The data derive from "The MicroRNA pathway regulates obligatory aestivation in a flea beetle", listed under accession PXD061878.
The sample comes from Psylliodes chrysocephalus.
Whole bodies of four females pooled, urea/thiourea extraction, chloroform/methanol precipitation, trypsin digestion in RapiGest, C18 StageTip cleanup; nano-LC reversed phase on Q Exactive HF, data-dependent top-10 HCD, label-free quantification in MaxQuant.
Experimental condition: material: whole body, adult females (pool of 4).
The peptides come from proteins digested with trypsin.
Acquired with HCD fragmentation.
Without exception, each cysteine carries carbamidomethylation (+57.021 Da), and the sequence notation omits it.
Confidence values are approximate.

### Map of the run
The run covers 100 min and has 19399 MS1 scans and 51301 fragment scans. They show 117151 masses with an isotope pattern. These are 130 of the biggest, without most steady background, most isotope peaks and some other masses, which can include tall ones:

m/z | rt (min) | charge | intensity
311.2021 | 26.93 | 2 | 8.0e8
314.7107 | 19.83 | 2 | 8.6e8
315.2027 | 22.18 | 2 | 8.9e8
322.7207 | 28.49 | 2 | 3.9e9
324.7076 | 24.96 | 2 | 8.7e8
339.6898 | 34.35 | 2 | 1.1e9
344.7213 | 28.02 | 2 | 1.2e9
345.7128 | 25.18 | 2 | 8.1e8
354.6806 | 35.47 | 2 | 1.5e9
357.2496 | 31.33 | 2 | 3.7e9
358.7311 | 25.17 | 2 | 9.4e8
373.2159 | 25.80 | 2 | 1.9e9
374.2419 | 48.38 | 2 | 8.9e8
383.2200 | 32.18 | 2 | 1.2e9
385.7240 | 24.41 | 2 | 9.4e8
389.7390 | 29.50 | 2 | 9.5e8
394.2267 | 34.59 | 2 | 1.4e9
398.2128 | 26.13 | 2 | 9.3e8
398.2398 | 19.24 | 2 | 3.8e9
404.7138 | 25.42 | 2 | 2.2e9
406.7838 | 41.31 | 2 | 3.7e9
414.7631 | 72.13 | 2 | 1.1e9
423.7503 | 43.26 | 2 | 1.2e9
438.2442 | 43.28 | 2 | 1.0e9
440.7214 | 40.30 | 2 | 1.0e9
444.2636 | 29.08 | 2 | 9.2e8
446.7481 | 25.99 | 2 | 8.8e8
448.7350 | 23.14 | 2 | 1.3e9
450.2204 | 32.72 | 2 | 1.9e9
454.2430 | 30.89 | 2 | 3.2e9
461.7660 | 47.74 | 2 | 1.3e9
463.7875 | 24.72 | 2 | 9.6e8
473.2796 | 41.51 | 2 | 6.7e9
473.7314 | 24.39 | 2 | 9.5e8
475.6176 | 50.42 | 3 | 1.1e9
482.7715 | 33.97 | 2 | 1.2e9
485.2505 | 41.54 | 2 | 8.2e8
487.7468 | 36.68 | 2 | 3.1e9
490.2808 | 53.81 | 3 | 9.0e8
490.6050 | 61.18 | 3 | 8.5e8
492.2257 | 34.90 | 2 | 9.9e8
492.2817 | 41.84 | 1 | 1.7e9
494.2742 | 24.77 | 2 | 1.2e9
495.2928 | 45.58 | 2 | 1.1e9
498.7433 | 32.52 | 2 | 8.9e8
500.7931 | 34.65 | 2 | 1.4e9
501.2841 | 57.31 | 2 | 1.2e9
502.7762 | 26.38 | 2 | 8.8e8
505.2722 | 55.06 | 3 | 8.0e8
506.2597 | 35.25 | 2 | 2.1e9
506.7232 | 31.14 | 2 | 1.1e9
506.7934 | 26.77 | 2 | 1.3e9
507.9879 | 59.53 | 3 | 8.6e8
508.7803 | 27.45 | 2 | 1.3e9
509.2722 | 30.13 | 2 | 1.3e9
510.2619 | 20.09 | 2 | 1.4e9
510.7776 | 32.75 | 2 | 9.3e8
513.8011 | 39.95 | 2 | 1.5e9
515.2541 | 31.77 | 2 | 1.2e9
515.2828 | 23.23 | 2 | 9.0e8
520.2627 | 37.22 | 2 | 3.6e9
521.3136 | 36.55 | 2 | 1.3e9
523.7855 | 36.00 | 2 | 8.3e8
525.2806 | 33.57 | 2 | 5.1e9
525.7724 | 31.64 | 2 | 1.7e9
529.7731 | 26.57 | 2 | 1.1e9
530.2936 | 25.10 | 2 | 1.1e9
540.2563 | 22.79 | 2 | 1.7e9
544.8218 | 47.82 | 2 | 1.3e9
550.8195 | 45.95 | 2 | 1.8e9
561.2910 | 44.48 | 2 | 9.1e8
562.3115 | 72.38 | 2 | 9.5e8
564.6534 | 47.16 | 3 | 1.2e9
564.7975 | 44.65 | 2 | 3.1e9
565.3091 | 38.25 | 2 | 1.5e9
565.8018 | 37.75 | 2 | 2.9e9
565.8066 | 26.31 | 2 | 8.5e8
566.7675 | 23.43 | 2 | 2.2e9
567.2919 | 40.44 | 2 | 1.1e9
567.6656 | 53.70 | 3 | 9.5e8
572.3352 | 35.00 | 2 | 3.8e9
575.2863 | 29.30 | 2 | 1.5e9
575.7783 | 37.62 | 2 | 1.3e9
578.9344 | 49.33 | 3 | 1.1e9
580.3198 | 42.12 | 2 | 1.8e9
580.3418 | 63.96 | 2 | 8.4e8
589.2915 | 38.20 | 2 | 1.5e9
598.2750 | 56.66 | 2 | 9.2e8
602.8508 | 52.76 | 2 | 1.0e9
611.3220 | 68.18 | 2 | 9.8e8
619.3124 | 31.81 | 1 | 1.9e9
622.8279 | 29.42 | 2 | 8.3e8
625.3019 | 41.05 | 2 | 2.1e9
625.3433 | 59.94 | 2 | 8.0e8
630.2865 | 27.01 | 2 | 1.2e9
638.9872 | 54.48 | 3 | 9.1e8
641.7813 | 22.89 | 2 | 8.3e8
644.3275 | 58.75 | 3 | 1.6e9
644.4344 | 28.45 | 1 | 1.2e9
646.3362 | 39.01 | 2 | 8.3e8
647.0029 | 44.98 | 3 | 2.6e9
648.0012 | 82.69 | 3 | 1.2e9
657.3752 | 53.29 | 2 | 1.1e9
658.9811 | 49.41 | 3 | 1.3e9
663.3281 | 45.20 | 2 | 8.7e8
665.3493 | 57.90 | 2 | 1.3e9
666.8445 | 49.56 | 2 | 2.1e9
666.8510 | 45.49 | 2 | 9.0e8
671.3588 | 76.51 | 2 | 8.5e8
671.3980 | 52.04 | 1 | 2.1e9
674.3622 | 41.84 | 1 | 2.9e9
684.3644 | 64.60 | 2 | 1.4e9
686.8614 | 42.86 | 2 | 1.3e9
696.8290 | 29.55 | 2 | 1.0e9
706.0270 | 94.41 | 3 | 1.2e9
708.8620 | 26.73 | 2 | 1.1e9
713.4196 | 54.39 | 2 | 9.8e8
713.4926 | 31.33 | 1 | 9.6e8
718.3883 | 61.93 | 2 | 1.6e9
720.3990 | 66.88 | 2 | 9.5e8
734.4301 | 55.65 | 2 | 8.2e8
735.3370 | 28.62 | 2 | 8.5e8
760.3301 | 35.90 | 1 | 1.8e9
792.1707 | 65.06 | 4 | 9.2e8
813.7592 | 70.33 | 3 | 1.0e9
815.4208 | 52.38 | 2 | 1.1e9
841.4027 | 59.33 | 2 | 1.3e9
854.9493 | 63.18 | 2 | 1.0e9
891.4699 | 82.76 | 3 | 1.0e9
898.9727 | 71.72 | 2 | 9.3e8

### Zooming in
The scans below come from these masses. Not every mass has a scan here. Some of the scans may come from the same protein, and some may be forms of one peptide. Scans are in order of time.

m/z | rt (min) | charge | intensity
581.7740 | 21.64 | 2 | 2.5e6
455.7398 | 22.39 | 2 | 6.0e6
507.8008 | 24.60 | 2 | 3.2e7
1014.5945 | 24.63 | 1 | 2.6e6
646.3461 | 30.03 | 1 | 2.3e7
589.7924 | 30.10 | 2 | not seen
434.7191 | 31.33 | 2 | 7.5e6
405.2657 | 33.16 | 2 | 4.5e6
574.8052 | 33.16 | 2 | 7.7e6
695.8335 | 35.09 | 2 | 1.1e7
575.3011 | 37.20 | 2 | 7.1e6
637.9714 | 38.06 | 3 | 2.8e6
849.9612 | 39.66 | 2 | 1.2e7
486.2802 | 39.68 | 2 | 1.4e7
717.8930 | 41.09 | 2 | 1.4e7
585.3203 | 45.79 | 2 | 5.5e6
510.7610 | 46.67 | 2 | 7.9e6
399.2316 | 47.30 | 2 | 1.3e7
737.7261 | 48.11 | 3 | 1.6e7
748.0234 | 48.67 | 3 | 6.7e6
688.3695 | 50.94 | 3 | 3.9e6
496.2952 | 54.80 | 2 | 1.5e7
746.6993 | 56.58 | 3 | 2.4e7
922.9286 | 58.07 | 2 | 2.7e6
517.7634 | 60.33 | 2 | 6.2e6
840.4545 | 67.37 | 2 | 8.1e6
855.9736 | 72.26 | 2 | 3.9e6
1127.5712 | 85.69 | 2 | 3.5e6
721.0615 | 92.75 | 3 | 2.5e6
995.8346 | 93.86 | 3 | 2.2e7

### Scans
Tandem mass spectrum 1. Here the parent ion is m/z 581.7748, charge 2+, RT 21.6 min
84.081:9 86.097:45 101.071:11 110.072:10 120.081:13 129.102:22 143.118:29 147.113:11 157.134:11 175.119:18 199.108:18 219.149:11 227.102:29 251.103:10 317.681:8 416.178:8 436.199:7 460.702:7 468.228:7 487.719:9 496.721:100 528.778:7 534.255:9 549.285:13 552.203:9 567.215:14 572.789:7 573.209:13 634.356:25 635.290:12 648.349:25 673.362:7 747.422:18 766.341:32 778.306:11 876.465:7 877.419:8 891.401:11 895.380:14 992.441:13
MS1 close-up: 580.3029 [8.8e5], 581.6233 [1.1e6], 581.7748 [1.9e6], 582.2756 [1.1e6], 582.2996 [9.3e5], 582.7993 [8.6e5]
Proposed peptides: {"GLPEMTSGQDK": "98%"}
Protein: PPM-type phosphatase domain-containing protein (PSYICH_LOCUS10926, A0A9P0GIQ8)
Identified fragments:
y9++	496.721
immonium L/I	86.097
y7+	766.341
a2+	143.118
int. PE	227.102
y1-H2O+	129.102
int. PE-CO	199.108
y8+	895.380
y9+	992.441
y6+	635.290
y1+	147.113
immonium Q	101.071
y5+	534.255
immonium K-NH3	84.081
y9-H2O++	487.719

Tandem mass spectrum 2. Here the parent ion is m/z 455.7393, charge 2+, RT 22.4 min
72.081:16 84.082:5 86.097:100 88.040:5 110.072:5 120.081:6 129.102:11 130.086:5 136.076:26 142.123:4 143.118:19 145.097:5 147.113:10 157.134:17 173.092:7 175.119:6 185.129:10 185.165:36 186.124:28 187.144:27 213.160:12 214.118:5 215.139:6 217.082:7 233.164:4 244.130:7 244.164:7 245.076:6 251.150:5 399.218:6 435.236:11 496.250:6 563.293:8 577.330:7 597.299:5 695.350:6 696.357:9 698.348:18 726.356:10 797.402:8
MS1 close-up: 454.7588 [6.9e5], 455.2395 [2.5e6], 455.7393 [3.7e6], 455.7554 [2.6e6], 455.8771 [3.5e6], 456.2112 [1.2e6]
Proposed peptides: {"LAYQYPR": "90%"}
Protein: Venom dipeptidyl peptidase 4 (PSYICH_LOCUS9167, A0A9P0GFI0)
Identified fragments:
immonium L/I	86.097
immonium Y	136.076
a2+	157.134
y3+	435.236
y5+	726.356
b2+	185.129
y6+	797.402
y4+	563.293
y1+	175.119

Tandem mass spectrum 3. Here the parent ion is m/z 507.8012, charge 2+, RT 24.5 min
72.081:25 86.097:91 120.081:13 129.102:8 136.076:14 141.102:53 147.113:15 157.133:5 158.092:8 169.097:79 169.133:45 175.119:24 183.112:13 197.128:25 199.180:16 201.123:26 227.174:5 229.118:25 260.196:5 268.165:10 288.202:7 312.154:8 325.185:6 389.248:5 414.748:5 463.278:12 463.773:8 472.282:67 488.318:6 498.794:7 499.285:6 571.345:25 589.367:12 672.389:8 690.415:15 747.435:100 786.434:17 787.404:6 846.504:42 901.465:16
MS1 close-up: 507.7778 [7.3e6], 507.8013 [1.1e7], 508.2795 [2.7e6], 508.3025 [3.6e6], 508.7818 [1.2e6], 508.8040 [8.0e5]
Proposed peptides: {"APVGTTVTLR": "99%"}
Protein: Basement membrane-specific heparan sulfate proteoglycan core protein (PSYICH_LOCUS13547, A0A9P0D2X8)
Identified fragments:
y7+	747.435
immonium L/I	86.097
b2+	169.097
y9++	472.282
a2+	141.102
int. PV-CO	169.133
y8+	846.504
int. TV	201.123
immonium V	72.081
int. PV	197.128
y1+	175.119
y6+	690.415
int. TV-H2O	183.112
y5+	589.367
y9-H2O++	463.278
b3+	268.165
y1-NH3+	158.092
y9-NH3++	463.773
y2+	288.202
parent-H2O++	498.794
y4+	488.318
b4+	325.185
parent-NH3++	499.285
y8-H2O++	414.748
y3+	389.248
Apparently also in the isolation window: LDNTPDVIK [z=2] - y1+ 147.113, b2+ 229.118, y2+ 260.196, y5+ 571.345, y6+ 672.389, y7+ 786.434, y8+ 901.465

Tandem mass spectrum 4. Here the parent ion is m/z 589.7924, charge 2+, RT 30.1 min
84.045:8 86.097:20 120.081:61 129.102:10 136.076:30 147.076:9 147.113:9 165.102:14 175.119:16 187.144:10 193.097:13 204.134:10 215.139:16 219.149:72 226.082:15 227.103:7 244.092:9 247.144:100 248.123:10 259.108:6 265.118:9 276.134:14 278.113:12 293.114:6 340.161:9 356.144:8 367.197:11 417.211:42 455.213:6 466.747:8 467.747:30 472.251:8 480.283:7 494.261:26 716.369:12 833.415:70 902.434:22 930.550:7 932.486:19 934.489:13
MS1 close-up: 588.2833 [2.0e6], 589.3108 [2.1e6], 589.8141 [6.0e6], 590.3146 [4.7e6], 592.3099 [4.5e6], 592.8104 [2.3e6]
Proposed peptides: {"ENPEEVIYGK as its M+1 isotope": "99%"}
Protein: Integrin beta (PSYICH_LOCUS2366, A0A9P0G808)
Identified fragments:
immonium Y	136.076
y8++	467.747
immonium L/I	86.097
b2-H2O+	226.082
y8+	934.489
y3+	367.197
y2+	204.134
y1-H2O+	129.102
y1+	147.113
b2+	244.092
immonium E-H2O	84.045
y4+	480.283

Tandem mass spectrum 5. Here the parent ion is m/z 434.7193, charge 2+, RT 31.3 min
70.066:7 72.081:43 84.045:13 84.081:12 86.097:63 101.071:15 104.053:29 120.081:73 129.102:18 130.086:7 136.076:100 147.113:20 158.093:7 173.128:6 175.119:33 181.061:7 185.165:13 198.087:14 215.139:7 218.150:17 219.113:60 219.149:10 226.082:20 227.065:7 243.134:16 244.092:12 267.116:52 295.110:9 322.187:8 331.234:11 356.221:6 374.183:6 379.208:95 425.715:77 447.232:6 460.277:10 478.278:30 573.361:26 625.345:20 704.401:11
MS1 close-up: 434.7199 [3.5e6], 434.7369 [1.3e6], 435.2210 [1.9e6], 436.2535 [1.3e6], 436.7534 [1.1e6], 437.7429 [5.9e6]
Proposed peptides: {"QDFVGFR": "99%"}
Protein: Integrin beta (PSYICH_LOCUS2366, A0A9P0G808)
Identified fragments:
y3+	379.208
parent-H2O++	425.715
immonium F	120.081
immonium V	72.081
y1+	175.119
y4+	478.278
b2-H2O+	226.082
y5+	625.345
a1+	101.071
immonium Q-NH3	84.045
b2+	244.092
y2+	322.187
y1-NH3+	158.093
b2-NH3+	227.065

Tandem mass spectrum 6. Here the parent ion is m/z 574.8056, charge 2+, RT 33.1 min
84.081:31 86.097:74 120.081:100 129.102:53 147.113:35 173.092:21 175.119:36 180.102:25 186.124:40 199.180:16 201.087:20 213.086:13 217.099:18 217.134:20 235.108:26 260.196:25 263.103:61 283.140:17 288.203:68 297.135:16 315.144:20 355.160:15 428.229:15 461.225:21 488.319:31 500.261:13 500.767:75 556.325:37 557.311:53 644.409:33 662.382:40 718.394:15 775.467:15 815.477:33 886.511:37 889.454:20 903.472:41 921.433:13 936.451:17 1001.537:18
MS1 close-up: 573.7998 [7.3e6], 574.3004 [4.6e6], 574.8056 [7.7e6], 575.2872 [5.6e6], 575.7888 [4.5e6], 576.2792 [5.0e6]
Proposed peptides: {"FDAGNGVTVIR": "99%"}
Protein: Basement membrane-specific heparan sulfate proteoglycan core protein (PSYICH_LOCUS13547, A0A9P0D2X8)
Identified fragments:
immonium F	120.081
immonium L/I	86.097
y2+	288.203
b2+	263.103
y9+	886.511
y1+	175.119
y6+	644.409
y8+	815.477
y4+	488.319
a2+	235.108
y10+	1001.537

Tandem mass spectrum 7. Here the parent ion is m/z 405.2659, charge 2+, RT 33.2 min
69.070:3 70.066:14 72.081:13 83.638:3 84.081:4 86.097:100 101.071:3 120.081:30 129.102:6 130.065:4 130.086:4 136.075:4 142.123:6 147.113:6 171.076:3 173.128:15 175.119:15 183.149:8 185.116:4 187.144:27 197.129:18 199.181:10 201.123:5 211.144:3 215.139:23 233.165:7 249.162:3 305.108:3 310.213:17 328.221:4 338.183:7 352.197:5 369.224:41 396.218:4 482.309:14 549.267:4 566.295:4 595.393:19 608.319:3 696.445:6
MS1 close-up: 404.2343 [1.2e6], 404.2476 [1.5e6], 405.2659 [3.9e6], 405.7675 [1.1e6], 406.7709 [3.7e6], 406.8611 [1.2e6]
Proposed peptides: {"ITLIPPR": "99%"}
Protein: Basement membrane-specific heparan sulfate proteoglycan core protein (PSYICH_LOCUS13547, A0A9P0D2X8)
Identified fragments:
immonium L/I	86.097
y3+	369.224
a2+	187.144
b2+	215.139
y5+	595.393
b2-H2O+	197.129
b3-H2O+	310.213
y1+	175.119
immonium P	70.066
y4+	482.309
int. IP-CO	183.149
y6+	696.445
y3-NH3+	352.197
b3+	328.221
int. IP	211.144

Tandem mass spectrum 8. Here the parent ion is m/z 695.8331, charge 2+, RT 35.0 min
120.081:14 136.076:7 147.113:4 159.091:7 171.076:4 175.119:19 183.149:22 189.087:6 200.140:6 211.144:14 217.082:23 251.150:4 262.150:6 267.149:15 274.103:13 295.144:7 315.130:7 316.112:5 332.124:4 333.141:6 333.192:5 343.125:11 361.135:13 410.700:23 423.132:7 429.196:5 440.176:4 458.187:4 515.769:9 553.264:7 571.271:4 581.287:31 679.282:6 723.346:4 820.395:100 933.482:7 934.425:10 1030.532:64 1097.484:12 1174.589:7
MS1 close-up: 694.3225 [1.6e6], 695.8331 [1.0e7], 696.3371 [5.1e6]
Proposed peptides: {"TDGSPLPSNAFER": "99%"}
Protein: Basement membrane-specific heparan sulfate proteoglycan core protein (PSYICH_LOCUS13547, A0A9P0D2X8)
Identified fragments:
y7+	820.395
y9+	1030.532
b2+	217.082
y7++	410.700
int. PL-CO	183.149
y1+	175.119
immonium F	120.081
int. PL	211.144
b4+	361.135
b3+	274.103
b4-H2O+	343.125
y9++	515.769
y8+	933.482
y11+	1174.589
b6-H2O+	553.264
a4+	333.141
a2+	189.087
y6+	723.346
b5-H2O+	440.176
b5+	458.187
b6+	571.271

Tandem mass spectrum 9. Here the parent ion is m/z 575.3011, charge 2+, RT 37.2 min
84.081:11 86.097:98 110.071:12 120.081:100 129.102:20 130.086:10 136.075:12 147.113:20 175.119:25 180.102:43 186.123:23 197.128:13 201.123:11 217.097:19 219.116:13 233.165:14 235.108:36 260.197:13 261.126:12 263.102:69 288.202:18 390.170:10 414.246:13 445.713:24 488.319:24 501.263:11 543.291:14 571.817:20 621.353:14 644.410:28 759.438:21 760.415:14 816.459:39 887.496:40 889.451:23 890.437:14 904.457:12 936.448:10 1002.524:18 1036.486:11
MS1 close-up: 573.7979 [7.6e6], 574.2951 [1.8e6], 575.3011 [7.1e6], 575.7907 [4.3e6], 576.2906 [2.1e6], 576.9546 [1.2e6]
Relative to scan 6, this peptide measures about 0.99 Da heavier. The peaks in common include scan 6's b2+, y1+, y2+, y4+ and y6+. Shifted by that mass: scan 6's y8+ to 816.459, y9+ to 887.496, y10+ to 1002.524.
Proposed peptides: {"FDAGN[Deamidated]GVTVIR": "99%"}
Protein: Basement membrane-specific heparan sulfate proteoglycan core protein (PSYICH_LOCUS13547, A0A9P0D2X8)
Identified fragments:
immonium F	120.081
immonium L/I	86.097
b2+	263.102
y9+	887.496
y8+	816.459
a2+	235.108
y6+	644.410
y1+	175.119
y4+	488.319
y7+	759.438
y2+	288.202
y10+	1002.524
int. VT	201.123

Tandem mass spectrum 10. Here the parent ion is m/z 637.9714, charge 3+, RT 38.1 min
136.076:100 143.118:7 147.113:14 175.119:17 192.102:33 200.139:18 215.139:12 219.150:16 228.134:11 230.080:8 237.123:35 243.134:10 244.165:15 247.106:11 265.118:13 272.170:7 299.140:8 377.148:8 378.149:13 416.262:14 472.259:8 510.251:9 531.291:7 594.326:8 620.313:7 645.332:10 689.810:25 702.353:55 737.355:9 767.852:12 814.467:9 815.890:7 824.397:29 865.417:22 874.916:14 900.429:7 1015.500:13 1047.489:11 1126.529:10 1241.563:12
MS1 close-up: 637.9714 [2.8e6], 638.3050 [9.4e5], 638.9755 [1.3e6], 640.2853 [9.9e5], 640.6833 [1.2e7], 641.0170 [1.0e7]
Proposed peptides: {"YTLGVHDNFYGNDQLR": "99%"}
Protein: THD domain-containing protein (PSYICH_LOCUS4470, A0A9P0CS55)
Identified fragments:
immonium Y	136.076
y6+	702.353
a2+	237.123
y14++	824.397
y11++	689.810
y7+	865.417
y1+	175.119
y15++	874.916
y3+	416.262
b2+	265.118
int. TL	215.139
y10+	1241.563
y13++	767.852
b2-H2O+	247.106
b9+	1047.489
y9+	1126.529
y5+	645.332
int. DNF	377.148
b8+	900.429
y14-NH3++	815.890
y4+	531.291

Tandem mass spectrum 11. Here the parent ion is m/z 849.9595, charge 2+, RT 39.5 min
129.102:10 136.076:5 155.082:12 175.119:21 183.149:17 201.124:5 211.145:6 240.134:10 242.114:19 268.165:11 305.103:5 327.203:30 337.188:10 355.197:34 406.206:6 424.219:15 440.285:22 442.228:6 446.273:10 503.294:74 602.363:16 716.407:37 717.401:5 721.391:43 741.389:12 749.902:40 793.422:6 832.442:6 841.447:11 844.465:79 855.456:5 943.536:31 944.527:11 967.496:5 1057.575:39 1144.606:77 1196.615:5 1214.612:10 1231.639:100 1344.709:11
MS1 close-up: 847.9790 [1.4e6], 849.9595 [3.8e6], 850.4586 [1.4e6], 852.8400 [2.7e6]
Proposed peptides: {"ISGPLSSNVQNVGGTLR": "99%"}
Protein: Basement membrane-specific heparan sulfate proteoglycan core protein (PSYICH_LOCUS13547, A0A9P0D2X8)
Identified fragments:
y12+	1231.639
y8+	844.465
y11+	1144.606
y5+	503.294
y14++	721.391
y15++	749.902
y10+	1057.575
y7+	716.407
b4+	355.197
y9+	943.536
a4+	327.203
y1+	175.119
int. SGP	242.114
int. PL-CO	183.149
y6+	602.363
int. GP	155.082
y15-NH3++	741.389
int. GPL	268.165
y13+	1344.709
parent-NH3++	841.447
b3-H2O+	240.134
y12-NH3+	1214.612
y4+	446.273
b4-H2O+	337.188
int. PL	211.145
y16++	793.422
b2+	201.124
b12+	1196.615
b9+	855.456

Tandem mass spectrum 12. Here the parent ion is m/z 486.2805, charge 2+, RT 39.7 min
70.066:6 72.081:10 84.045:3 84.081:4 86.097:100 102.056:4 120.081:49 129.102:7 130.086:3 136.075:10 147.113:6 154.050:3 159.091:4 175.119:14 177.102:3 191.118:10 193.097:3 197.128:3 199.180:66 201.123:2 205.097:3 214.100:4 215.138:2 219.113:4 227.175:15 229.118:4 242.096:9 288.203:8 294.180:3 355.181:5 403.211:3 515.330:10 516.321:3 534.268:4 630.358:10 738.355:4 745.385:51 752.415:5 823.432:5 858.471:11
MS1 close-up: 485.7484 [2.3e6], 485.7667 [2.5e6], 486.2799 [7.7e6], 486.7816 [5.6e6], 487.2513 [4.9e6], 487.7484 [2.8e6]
Proposed peptides: {"LLDDNLIR": "99%"}
Protein: THD domain-containing protein (PSYICH_LOCUS4470, A0A9P0CS55)
Identified fragments:
immonium L/I	86.097
a2+	199.180
y6+	745.385
b2+	227.175
y1+	175.119
y7+	858.471
y5+	630.358
y4+	515.330
y2+	288.203
int. LD	229.118
int. LD-CO	201.123

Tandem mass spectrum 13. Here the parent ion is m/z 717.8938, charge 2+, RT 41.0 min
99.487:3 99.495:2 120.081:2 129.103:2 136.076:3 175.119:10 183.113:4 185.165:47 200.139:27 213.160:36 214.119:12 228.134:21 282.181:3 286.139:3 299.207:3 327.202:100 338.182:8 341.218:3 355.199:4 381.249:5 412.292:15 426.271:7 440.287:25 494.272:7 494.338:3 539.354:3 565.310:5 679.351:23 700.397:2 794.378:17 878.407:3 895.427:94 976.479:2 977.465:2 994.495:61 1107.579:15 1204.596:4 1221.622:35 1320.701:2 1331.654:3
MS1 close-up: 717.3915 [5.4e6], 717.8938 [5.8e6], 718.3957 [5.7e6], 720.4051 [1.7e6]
Proposed peptides: {"IVNLVTDNAGVYR as its M+1 isotope": "99%"}
Protein: Basement membrane-specific heparan sulfate proteoglycan core protein (PSYICH_LOCUS13547, A0A9P0D2X8)
Identified fragments:
b3+	327.202
y8+	895.427
y9+	994.495
a2+	185.165
b2+	213.160
y11+	1221.622
int. NL-CO	200.139
b4+	440.287
y6+	679.351
int. NL	228.134
y7+	794.378
y10+	1107.579
a4+	412.292
int. VN	214.119
y1+	175.119
y2+	338.182
y4+	494.272
int. VNLV	426.271
y5+	565.310
y11-NH3+	1204.596
b5+	539.354
y8-NH3+	878.407
a3+	299.207
immonium Y	136.076
y12+	1320.701
y9-NH3+	977.465
y9-H2O+	976.479

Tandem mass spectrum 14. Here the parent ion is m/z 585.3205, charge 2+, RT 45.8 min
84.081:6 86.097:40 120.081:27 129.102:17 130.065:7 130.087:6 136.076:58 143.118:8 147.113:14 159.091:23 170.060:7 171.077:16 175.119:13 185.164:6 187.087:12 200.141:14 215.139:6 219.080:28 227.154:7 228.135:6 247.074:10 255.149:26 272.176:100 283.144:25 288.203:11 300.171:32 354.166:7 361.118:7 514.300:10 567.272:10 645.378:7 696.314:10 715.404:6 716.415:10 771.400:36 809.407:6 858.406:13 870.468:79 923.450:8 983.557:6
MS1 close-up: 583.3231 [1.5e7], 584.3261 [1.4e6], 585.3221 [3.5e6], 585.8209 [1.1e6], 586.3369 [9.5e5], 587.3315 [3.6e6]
Proposed peptides: {"WIVGEAPEIR": "99%"}
Protein: Pyruvate dehydrogenase phosphatase regulatory subunit, mitochondrial (PSYICH_LOCUS2631, A0A9P0CGL9)
Identified fragments:
a2+	272.176
y8+	870.468
immonium L/I	86.097
y7+	771.400
b2+	300.171
immonium W	159.091
y1+	175.119
y2+	288.203
y4+	514.300
y9+	983.557

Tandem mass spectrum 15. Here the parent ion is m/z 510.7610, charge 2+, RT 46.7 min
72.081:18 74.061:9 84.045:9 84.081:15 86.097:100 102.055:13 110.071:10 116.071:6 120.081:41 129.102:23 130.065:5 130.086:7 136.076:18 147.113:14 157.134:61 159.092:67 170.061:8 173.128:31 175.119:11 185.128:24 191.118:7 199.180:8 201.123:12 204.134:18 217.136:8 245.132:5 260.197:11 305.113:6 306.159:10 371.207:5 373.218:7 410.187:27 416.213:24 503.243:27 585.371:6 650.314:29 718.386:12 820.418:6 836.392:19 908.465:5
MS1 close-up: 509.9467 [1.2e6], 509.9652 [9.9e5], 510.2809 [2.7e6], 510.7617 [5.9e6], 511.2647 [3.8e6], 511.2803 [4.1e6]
Proposed peptides: {"ALWFSPDGK": "99%"}
Protein: Venom dipeptidyl peptidase 4 (PSYICH_LOCUS9167, A0A9P0GFI0)
Identified fragments:
immonium L/I	86.097
immonium W	159.092
a2+	157.134
immonium F	120.081
y6+	650.314
y7-NH3++	410.187
y5+	503.243
y4+	416.213
b2+	185.128
y1-H2O+	129.102
y7+	836.392
y2+	204.134
immonium K-NH3	84.081
y1+	147.113
y1-NH3+	130.086
b3+	371.207

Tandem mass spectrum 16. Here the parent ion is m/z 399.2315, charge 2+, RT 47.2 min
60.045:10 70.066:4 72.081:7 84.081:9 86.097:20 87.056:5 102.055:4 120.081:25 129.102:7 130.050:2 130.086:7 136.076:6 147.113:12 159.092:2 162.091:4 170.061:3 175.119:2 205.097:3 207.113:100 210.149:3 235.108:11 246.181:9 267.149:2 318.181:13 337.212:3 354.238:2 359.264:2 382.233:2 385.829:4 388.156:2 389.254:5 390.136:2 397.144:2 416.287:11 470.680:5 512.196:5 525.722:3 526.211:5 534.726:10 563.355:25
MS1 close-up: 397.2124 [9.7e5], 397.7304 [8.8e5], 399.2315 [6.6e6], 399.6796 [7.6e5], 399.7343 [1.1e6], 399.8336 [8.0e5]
Proposed peptides: {"SFFGLVK": "99%"}
Protein: THD domain-containing protein (PSYICH_LOCUS4470, A0A9P0CS55)
Identified fragments:
a2+	207.113
immonium F	120.081
y5+	563.355
immonium L/I	86.097
int. FGL	318.181
y1+	147.113
y4+	416.287
b2+	235.108
a1+	60.045
immonium K-NH3	84.081
y2+	246.181
immonium V	72.081
y1-H2O+	129.102
y1-NH3+	130.086
int. FG	205.097
y3+	359.264

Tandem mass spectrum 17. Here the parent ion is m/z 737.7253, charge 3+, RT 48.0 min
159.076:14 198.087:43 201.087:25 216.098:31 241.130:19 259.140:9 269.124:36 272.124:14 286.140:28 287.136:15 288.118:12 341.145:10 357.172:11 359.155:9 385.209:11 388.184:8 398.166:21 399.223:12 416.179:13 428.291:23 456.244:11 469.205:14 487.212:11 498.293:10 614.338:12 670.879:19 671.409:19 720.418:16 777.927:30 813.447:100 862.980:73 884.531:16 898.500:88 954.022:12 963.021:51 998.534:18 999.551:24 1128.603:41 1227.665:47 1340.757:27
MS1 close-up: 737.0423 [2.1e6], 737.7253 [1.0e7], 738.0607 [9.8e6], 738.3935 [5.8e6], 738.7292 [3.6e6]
Proposed peptides: {"AGSAEAVADVIVEDNVSRPAIK": "99%"}
Protein: Basement membrane-specific heparan sulfate proteoglycan core protein (PSYICH_LOCUS13547, A0A9P0D2X8)
Identified fragments:
y15++	813.447
y17++	898.500
y16++	862.980
y18++	963.021
y11+	1227.665
b3-H2O+	198.087
y10+	1128.603
b4-H2O+	269.124
b3+	216.098
y14++	777.927
int. VAD	286.140
y12+	1340.757
int. AE	201.087
y9+	999.551
y4+	428.291
b5-H2O+	398.166
y6+	671.409
y12++	670.879
y19++	998.534
y13++	720.418
y8+	884.531
b4+	287.136
int. AEA	272.124
int. SA	159.076
b6-H2O+	469.205
b5+	416.179
int. ADVI	399.223
y11++	614.338
int. SAE	288.118
y18-H2O++	954.022
int. VADV	385.209
b6+	487.212
int. SAEA	359.155
a4+	259.140
a5+	388.184

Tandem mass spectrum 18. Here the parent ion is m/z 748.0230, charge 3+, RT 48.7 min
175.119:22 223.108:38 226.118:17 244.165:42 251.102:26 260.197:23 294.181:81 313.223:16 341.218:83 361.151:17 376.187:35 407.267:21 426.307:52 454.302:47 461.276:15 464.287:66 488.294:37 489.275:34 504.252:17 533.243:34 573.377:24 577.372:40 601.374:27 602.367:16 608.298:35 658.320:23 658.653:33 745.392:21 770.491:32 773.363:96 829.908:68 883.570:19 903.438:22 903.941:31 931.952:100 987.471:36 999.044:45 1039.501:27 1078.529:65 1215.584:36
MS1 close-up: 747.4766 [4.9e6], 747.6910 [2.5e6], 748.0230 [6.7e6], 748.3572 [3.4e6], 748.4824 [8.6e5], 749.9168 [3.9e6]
Proposed peptides: {"YSQGFIGCIHGFELQNSQR as its M+1 isotope": "99%"}
Protein: Basement membrane-specific heparan sulfate proteoglycan core protein (PSYICH_LOCUS13547, A0A9P0D2X8)
Identified fragments:
y16++	931.952
y13++	773.363
y14++	829.908
y9+	1078.529
a2+	223.108
y10+	1215.584
y17-NH3++	987.471
y10++	608.298
y15++ M+1	903.941
y18++	1039.501
b2+	251.102
y15++	903.438
y1+	175.119
y6+	745.392
b3-H2O+	361.151
y4+	504.252

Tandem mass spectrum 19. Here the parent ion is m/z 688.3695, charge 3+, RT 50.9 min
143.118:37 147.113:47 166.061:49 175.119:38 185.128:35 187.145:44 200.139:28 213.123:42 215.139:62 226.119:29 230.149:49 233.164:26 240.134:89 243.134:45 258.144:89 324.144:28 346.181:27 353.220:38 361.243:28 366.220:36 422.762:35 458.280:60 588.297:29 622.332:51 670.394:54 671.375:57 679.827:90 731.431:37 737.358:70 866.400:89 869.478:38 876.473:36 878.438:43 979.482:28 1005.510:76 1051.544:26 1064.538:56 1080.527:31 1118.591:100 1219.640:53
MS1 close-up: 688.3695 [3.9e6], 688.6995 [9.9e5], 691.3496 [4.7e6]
Proposed peptides: {"SSTKPVAPTLTLEDYLNGR as its M+1 isotope": "99%"}
Protein: Venom dipeptidyl peptidase 4 (PSYICH_LOCUS9167, A0A9P0GFI0)
Identified fragments:
y7+	866.400
y6+	737.358
b7+	671.375
y5+	622.332
y1+	175.119
b9+	869.478
y9+	1080.527
y10-H2O++	588.297
y8+	979.482
y3+	346.181

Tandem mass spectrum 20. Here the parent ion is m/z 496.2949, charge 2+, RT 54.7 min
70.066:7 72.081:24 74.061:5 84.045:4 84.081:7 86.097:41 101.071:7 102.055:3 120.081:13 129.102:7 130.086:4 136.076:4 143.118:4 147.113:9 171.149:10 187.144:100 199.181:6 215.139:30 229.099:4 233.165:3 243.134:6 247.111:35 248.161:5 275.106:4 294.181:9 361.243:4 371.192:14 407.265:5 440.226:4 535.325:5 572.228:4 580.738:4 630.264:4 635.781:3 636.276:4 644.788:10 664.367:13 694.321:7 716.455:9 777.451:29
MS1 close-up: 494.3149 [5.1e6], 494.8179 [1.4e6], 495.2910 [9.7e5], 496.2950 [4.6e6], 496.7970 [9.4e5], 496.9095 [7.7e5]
Proposed peptides: {"TLIEQIFK": "99%"}
Protein: PPM-type phosphatase domain-containing protein (PSYICH_LOCUS10926, A0A9P0GIQ8)
Identified fragments:
a2+	187.144
immonium L/I	86.097
b2+	215.139
y6+	777.451
int. IEQ	371.192
y5+	664.367
immonium F	120.081
y1+	147.113
y2+	294.181
immonium K-NH3	84.081
immonium Q	101.071
y1-H2O+	129.102
int. IE	243.134
y4+	535.325
a1+	74.061
y3+	407.265
immonium E-H2O	84.045
y1-NH3+	130.086
immonium E	102.055

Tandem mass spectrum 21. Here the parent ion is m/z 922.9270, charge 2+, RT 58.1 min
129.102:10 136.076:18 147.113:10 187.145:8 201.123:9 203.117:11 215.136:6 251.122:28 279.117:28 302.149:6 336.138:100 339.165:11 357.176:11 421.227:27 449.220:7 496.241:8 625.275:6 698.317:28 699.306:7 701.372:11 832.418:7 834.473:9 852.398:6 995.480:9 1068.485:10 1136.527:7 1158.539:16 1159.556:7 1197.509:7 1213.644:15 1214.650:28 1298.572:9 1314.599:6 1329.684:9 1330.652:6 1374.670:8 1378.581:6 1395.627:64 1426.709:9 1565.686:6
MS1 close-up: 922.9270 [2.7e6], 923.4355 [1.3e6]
Proposed peptides: {"FMGLPTETDNLEGYEK as its M+1 isotope": "99%"}
Protein: Venom dipeptidyl peptidase 4 (PSYICH_LOCUS9167, A0A9P0GFI0)
Identified fragments:
b3+	336.138
y12+	1395.627
b2+	279.117
y12++	698.317
a2+	251.122
a4+	421.227
immonium Y	136.076
int. NLE	357.176
int. NLE-H2O	339.165
y1-H2O+	129.102
y1+	147.113
y9+	1068.485
y11+	1298.572
y4+	496.241
b4+	449.220
y5+	625.275

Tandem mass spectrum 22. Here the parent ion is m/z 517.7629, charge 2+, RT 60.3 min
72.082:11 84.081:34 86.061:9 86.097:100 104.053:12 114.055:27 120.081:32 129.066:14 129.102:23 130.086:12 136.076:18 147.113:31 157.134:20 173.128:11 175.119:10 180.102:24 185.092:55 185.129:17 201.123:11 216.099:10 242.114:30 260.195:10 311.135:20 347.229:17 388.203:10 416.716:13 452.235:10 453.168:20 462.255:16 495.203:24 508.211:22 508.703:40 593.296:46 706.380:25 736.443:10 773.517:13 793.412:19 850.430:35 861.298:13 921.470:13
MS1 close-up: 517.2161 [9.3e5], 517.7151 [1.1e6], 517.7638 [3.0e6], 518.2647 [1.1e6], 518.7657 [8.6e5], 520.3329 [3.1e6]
Proposed peptides: {"[Acetyl]-AAGSLMDSLK": "99%"}
Protein: Uncharacterized protein (PSYICH_LOCUS12633, A0A9P0D924)
Identified fragments:
immonium L/I	86.097
b2+	185.092
y5+	593.296
y8+	850.430
immonium K-NH3	84.081
y1+	147.113
b3+	242.114
b1+	114.055
y6+	706.380
y1-H2O+	129.102
b4-H2O+	311.135
y7+	793.412
y3+	347.229
y4+	462.255
int. AG	129.066
y9+	921.470
y8-H2O++	416.716
y1-NH3+	130.086
immonium M	104.053
int. SL	201.123
int. SL-CO	173.128
y9-H2O++	452.235
int. AGS	216.099
y2+	260.195
y7-H2O++	388.203
a1+	86.061

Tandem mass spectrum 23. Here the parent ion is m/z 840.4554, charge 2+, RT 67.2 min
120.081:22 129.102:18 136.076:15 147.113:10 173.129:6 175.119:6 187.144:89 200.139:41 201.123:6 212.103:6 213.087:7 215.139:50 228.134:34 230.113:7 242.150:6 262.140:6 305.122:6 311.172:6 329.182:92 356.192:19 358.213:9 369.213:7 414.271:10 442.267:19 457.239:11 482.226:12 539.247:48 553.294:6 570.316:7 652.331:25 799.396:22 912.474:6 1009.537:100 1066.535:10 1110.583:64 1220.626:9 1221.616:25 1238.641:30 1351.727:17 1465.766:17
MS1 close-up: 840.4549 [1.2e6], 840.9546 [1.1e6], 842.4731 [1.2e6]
Proposed peptides: {"TINLQTPLFIGGYDK": "99%"}
Protein: Basement membrane-specific heparan sulfate proteoglycan core protein (PSYICH_LOCUS13547, A0A9P0D2X8)
Identified fragments:
y9+	1009.537
b3+	329.182
a2+	187.144
y10+	1110.583
b2+	215.139
y5+	539.247
int. IN-CO	200.139
int. IN	228.134
y11+	1238.641
y11-NH3+	1221.616
y6+	652.331
y7+	799.396
immonium F	120.081
b4+	442.267
int. NLQ	356.192
y1-H2O+	129.102
y13+	1465.766
y12+	1351.727
immonium Y	136.076
y4+	482.226
int. NLQT	457.239
a4+	414.271
y1+	147.113
int. PLF	358.213
y11-H2O+	1220.626
int. QT	230.113
y2+	262.140
int. QT-H2O	212.103
b5-NH3+	553.294
int. LQ	242.150
b3-H2O+	311.172

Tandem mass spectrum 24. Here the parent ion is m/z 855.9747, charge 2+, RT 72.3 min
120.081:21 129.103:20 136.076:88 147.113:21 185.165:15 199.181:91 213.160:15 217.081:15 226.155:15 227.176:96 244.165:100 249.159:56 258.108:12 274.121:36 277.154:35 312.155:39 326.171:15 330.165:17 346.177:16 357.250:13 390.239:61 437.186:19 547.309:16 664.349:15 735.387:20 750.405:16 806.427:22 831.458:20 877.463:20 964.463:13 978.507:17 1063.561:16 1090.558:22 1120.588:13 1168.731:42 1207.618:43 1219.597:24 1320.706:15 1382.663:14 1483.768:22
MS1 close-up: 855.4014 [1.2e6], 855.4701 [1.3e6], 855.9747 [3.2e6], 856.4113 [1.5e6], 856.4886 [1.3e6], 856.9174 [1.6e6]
Proposed peptides: {"IIYLSEQLTEYIPK as its M+1 isotope": "99%"}
Protein: Integrin beta (PSYICH_LOCUS2366, A0A9P0G808)
Identified fragments:
y2+	244.165
b2+	227.176
a2+	199.181
immonium Y	136.076
b3+	390.239
int. IY-CO	249.159
y10+	1207.618
int. LSE-H2O	312.155
int. IY	277.154
y12+	1483.768
y1+	147.113
y1-H2O+	129.103
int. LSE	330.165
y6+	750.405
y11+	1320.706
y2-H2O+	226.155
int. SE	217.081
y3+	357.250
y9+	1120.588
int. EQ	258.108

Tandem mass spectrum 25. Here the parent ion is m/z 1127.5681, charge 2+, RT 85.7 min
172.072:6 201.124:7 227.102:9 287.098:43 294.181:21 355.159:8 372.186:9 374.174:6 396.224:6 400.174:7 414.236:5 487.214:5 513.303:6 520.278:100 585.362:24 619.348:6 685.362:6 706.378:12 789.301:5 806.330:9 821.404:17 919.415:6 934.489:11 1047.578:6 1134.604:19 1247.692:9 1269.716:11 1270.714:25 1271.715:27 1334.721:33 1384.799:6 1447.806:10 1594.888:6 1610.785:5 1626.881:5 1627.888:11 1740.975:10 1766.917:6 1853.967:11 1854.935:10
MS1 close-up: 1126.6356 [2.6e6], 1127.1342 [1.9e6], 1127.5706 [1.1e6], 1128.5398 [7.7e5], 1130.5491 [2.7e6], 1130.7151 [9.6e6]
Proposed peptides: {"GNDISGDFISLSLIDSVPEFK as its M+1 isotope": "99%"}
Protein: Basement membrane-specific heparan sulfate proteoglycan core protein (PSYICH_LOCUS13547, A0A9P0D2X8)
Identified fragments:
y4+	520.278
b3+	287.098
y12+	1334.721
y2+	294.181
y10+	1134.604
y7+	821.404
y6+	706.378
y17+	1853.967
y8+	934.489
y13+	1447.806
y11+	1247.692
b8+	806.330
int. PE	227.102
int. IS	201.124
b2+	172.072
b9+	919.415
y16+	1766.917
int. PEF	374.174
y9+	1047.578
y14+	1594.888
y5+	619.348
b5+	487.214
b8-NH3+	789.301

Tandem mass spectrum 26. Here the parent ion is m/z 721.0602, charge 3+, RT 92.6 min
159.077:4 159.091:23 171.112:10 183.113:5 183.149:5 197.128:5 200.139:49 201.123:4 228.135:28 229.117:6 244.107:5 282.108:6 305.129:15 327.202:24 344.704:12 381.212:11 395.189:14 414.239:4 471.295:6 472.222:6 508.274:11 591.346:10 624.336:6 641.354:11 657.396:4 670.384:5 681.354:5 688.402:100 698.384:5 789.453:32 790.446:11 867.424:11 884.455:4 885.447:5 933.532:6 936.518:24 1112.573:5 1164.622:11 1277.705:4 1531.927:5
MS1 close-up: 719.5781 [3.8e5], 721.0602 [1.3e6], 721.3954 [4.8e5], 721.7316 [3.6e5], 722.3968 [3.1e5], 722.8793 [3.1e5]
Proposed peptides: {"NLVSNIGWLDLFTPPIFSK": "99%"}
Protein: Venom dipeptidyl peptidase 4 (PSYICH_LOCUS9167, A0A9P0GFI0)
Identified fragments:
y6+	688.402
a2+	200.139
y7+	789.453
b2+	228.135
b3+	327.202
y8+	936.518
immonium W	159.091
y6++	344.704
y10+	1164.622
b6+	641.354
y3+	381.212
b8-NH3+	867.424
int. IG	171.112
y5+	591.346
int. GWLD	472.222
b6-NH3+	624.336
int. LD	229.117
b7-NH3+	681.354
b7+	698.384
int. GW	244.107
y6-H2O+	670.384
b10+	1112.573
b8+	884.455
int. LD-CO	201.123
b4+	414.239
y11+	1277.705

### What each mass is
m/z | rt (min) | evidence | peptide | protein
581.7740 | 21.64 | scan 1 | GLPEMTSGQDK | PPM-type phosphatase domain-containing protein (A0A9P0GIQ8)
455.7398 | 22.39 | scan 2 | LAYQYPR | Venom dipeptidyl peptidase 4 (A0A9P0GFI0)
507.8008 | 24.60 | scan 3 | APVGTTVTLR | Basement membrane-specific heparan sulfate proteoglycan core protein (A0A9P0D2X8)
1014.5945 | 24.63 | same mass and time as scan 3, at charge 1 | APVGTTVTLR | Basement membrane-specific heparan sulfate proteoglycan core protein (A0A9P0D2X8)
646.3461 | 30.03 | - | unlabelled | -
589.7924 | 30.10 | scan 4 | ENPEEVIYGK as its M+1 isotope | Integrin beta (A0A9P0G808)
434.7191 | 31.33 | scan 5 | QDFVGFR | Integrin beta (A0A9P0G808)
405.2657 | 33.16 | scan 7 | ITLIPPR | Basement membrane-specific heparan sulfate proteoglycan core protein (A0A9P0D2X8)
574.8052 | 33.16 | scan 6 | FDAGNGVTVIR | Basement membrane-specific heparan sulfate proteoglycan core protein (A0A9P0D2X8)
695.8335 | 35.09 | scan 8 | TDGSPLPSNAFER | Basement membrane-specific heparan sulfate proteoglycan core protein (A0A9P0D2X8)
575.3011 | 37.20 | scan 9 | FDAGN[Deamidated]GVTVIR | Basement membrane-specific heparan sulfate proteoglycan core protein (A0A9P0D2X8)
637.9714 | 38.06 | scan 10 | YTLGVHDNFYGNDQLR | THD domain-containing protein (A0A9P0CS55)
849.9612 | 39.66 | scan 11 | ISGPLSSNVQNVGGTLR | Basement membrane-specific heparan sulfate proteoglycan core protein (A0A9P0D2X8)
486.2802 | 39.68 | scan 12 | LLDDNLIR | THD domain-containing protein (A0A9P0CS55)
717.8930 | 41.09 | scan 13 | IVNLVTDNAGVYR as its M+1 isotope | Basement membrane-specific heparan sulfate proteoglycan core protein (A0A9P0D2X8)
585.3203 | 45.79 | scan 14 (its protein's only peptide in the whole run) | WIVGEAPEIR | Pyruvate dehydrogenase phosphatase regulatory subunit, mitochondrial (A0A9P0CGL9) (rests on one peptide)
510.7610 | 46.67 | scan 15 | ALWFSPDGK | Venom dipeptidyl peptidase 4 (A0A9P0GFI0)
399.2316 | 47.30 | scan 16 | SFFGLVK | THD domain-containing protein (A0A9P0CS55)
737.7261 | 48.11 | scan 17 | AGSAEAVADVIVEDNVSRPAIK | Basement membrane-specific heparan sulfate proteoglycan core protein (A0A9P0D2X8)
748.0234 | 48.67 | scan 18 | YSQGFIGCIHGFELQNSQR as its M+1 isotope | Basement membrane-specific heparan sulfate proteoglycan core protein (A0A9P0D2X8)
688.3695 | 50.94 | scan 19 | SSTKPVAPTLTLEDYLNGR as its M+1 isotope | Venom dipeptidyl peptidase 4 (A0A9P0GFI0)
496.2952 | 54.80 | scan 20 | TLIEQIFK | PPM-type phosphatase domain-containing protein (A0A9P0GIQ8)
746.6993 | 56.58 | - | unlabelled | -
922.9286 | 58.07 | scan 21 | FMGLPTETDNLEGYEK as its M+1 isotope | Venom dipeptidyl peptidase 4 (A0A9P0GFI0)
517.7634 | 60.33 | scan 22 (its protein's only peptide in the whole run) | [Acetyl]-AAGSLMDSLK | Uncharacterized protein (A0A9P0D924) (rests on one peptide)
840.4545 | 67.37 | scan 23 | TINLQTPLFIGGYDK | Basement membrane-specific heparan sulfate proteoglycan core protein (A0A9P0D2X8)
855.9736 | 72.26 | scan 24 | IIYLSEQLTEYIPK as its M+1 isotope | Integrin beta (A0A9P0G808)
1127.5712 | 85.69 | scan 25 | GNDISGDFISLSLIDSVPEFK as its M+1 isotope | Basement membrane-specific heparan sulfate proteoglycan core protein (A0A9P0D2X8)
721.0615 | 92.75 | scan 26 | NLVSNIGWLDLFTPPIFSK | Venom dipeptidyl peptidase 4 (A0A9P0GFI0)
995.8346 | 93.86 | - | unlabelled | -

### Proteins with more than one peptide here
- Scans 1 and 20: 2 peptides of PPM-type phosphatase domain-containing protein (PSYICH_LOCUS10926, A0A9P0GIQ8). These scans cover residues 106-116 and 346-353 of its 371 residues.
- Scans 2, 15, 19, 21 and 26: 5 peptides of Venom dipeptidyl peptidase 4 (PSYICH_LOCUS9167, A0A9P0GFI0). These scans cover residues 71-89, 247-255, 281-287, 373-391 and 711-726 of its 807 residues.
- Scans 3, 6, 7, 8, 9, 11, 13, 17, 18, 23 and 25: 10 peptides of Basement membrane-specific heparan sulfate proteoglycan core protein (PSYICH_LOCUS13547, A0A9P0D2X8). These scans cover residues 3099-3111, 3156-3162, 3226-3247, 3255-3264, 3378-3407, 3561-3581, 3839-3849, 3891-3905 and 4197-4215 of its 4245 residues.
- Scans 4, 5 and 24: 3 peptides of Integrin beta (PSYICH_LOCUS2366, A0A9P0G808). These scans cover residues 45-51, 141-154 and 501-510 of its 564 residues.
- Scans 10, 12 and 16: 3 peptides of THD domain-containing protein (PSYICH_LOCUS4470, A0A9P0CS55). These scans cover residues 69-76, 311-326 and 441-447 of its 453 residues.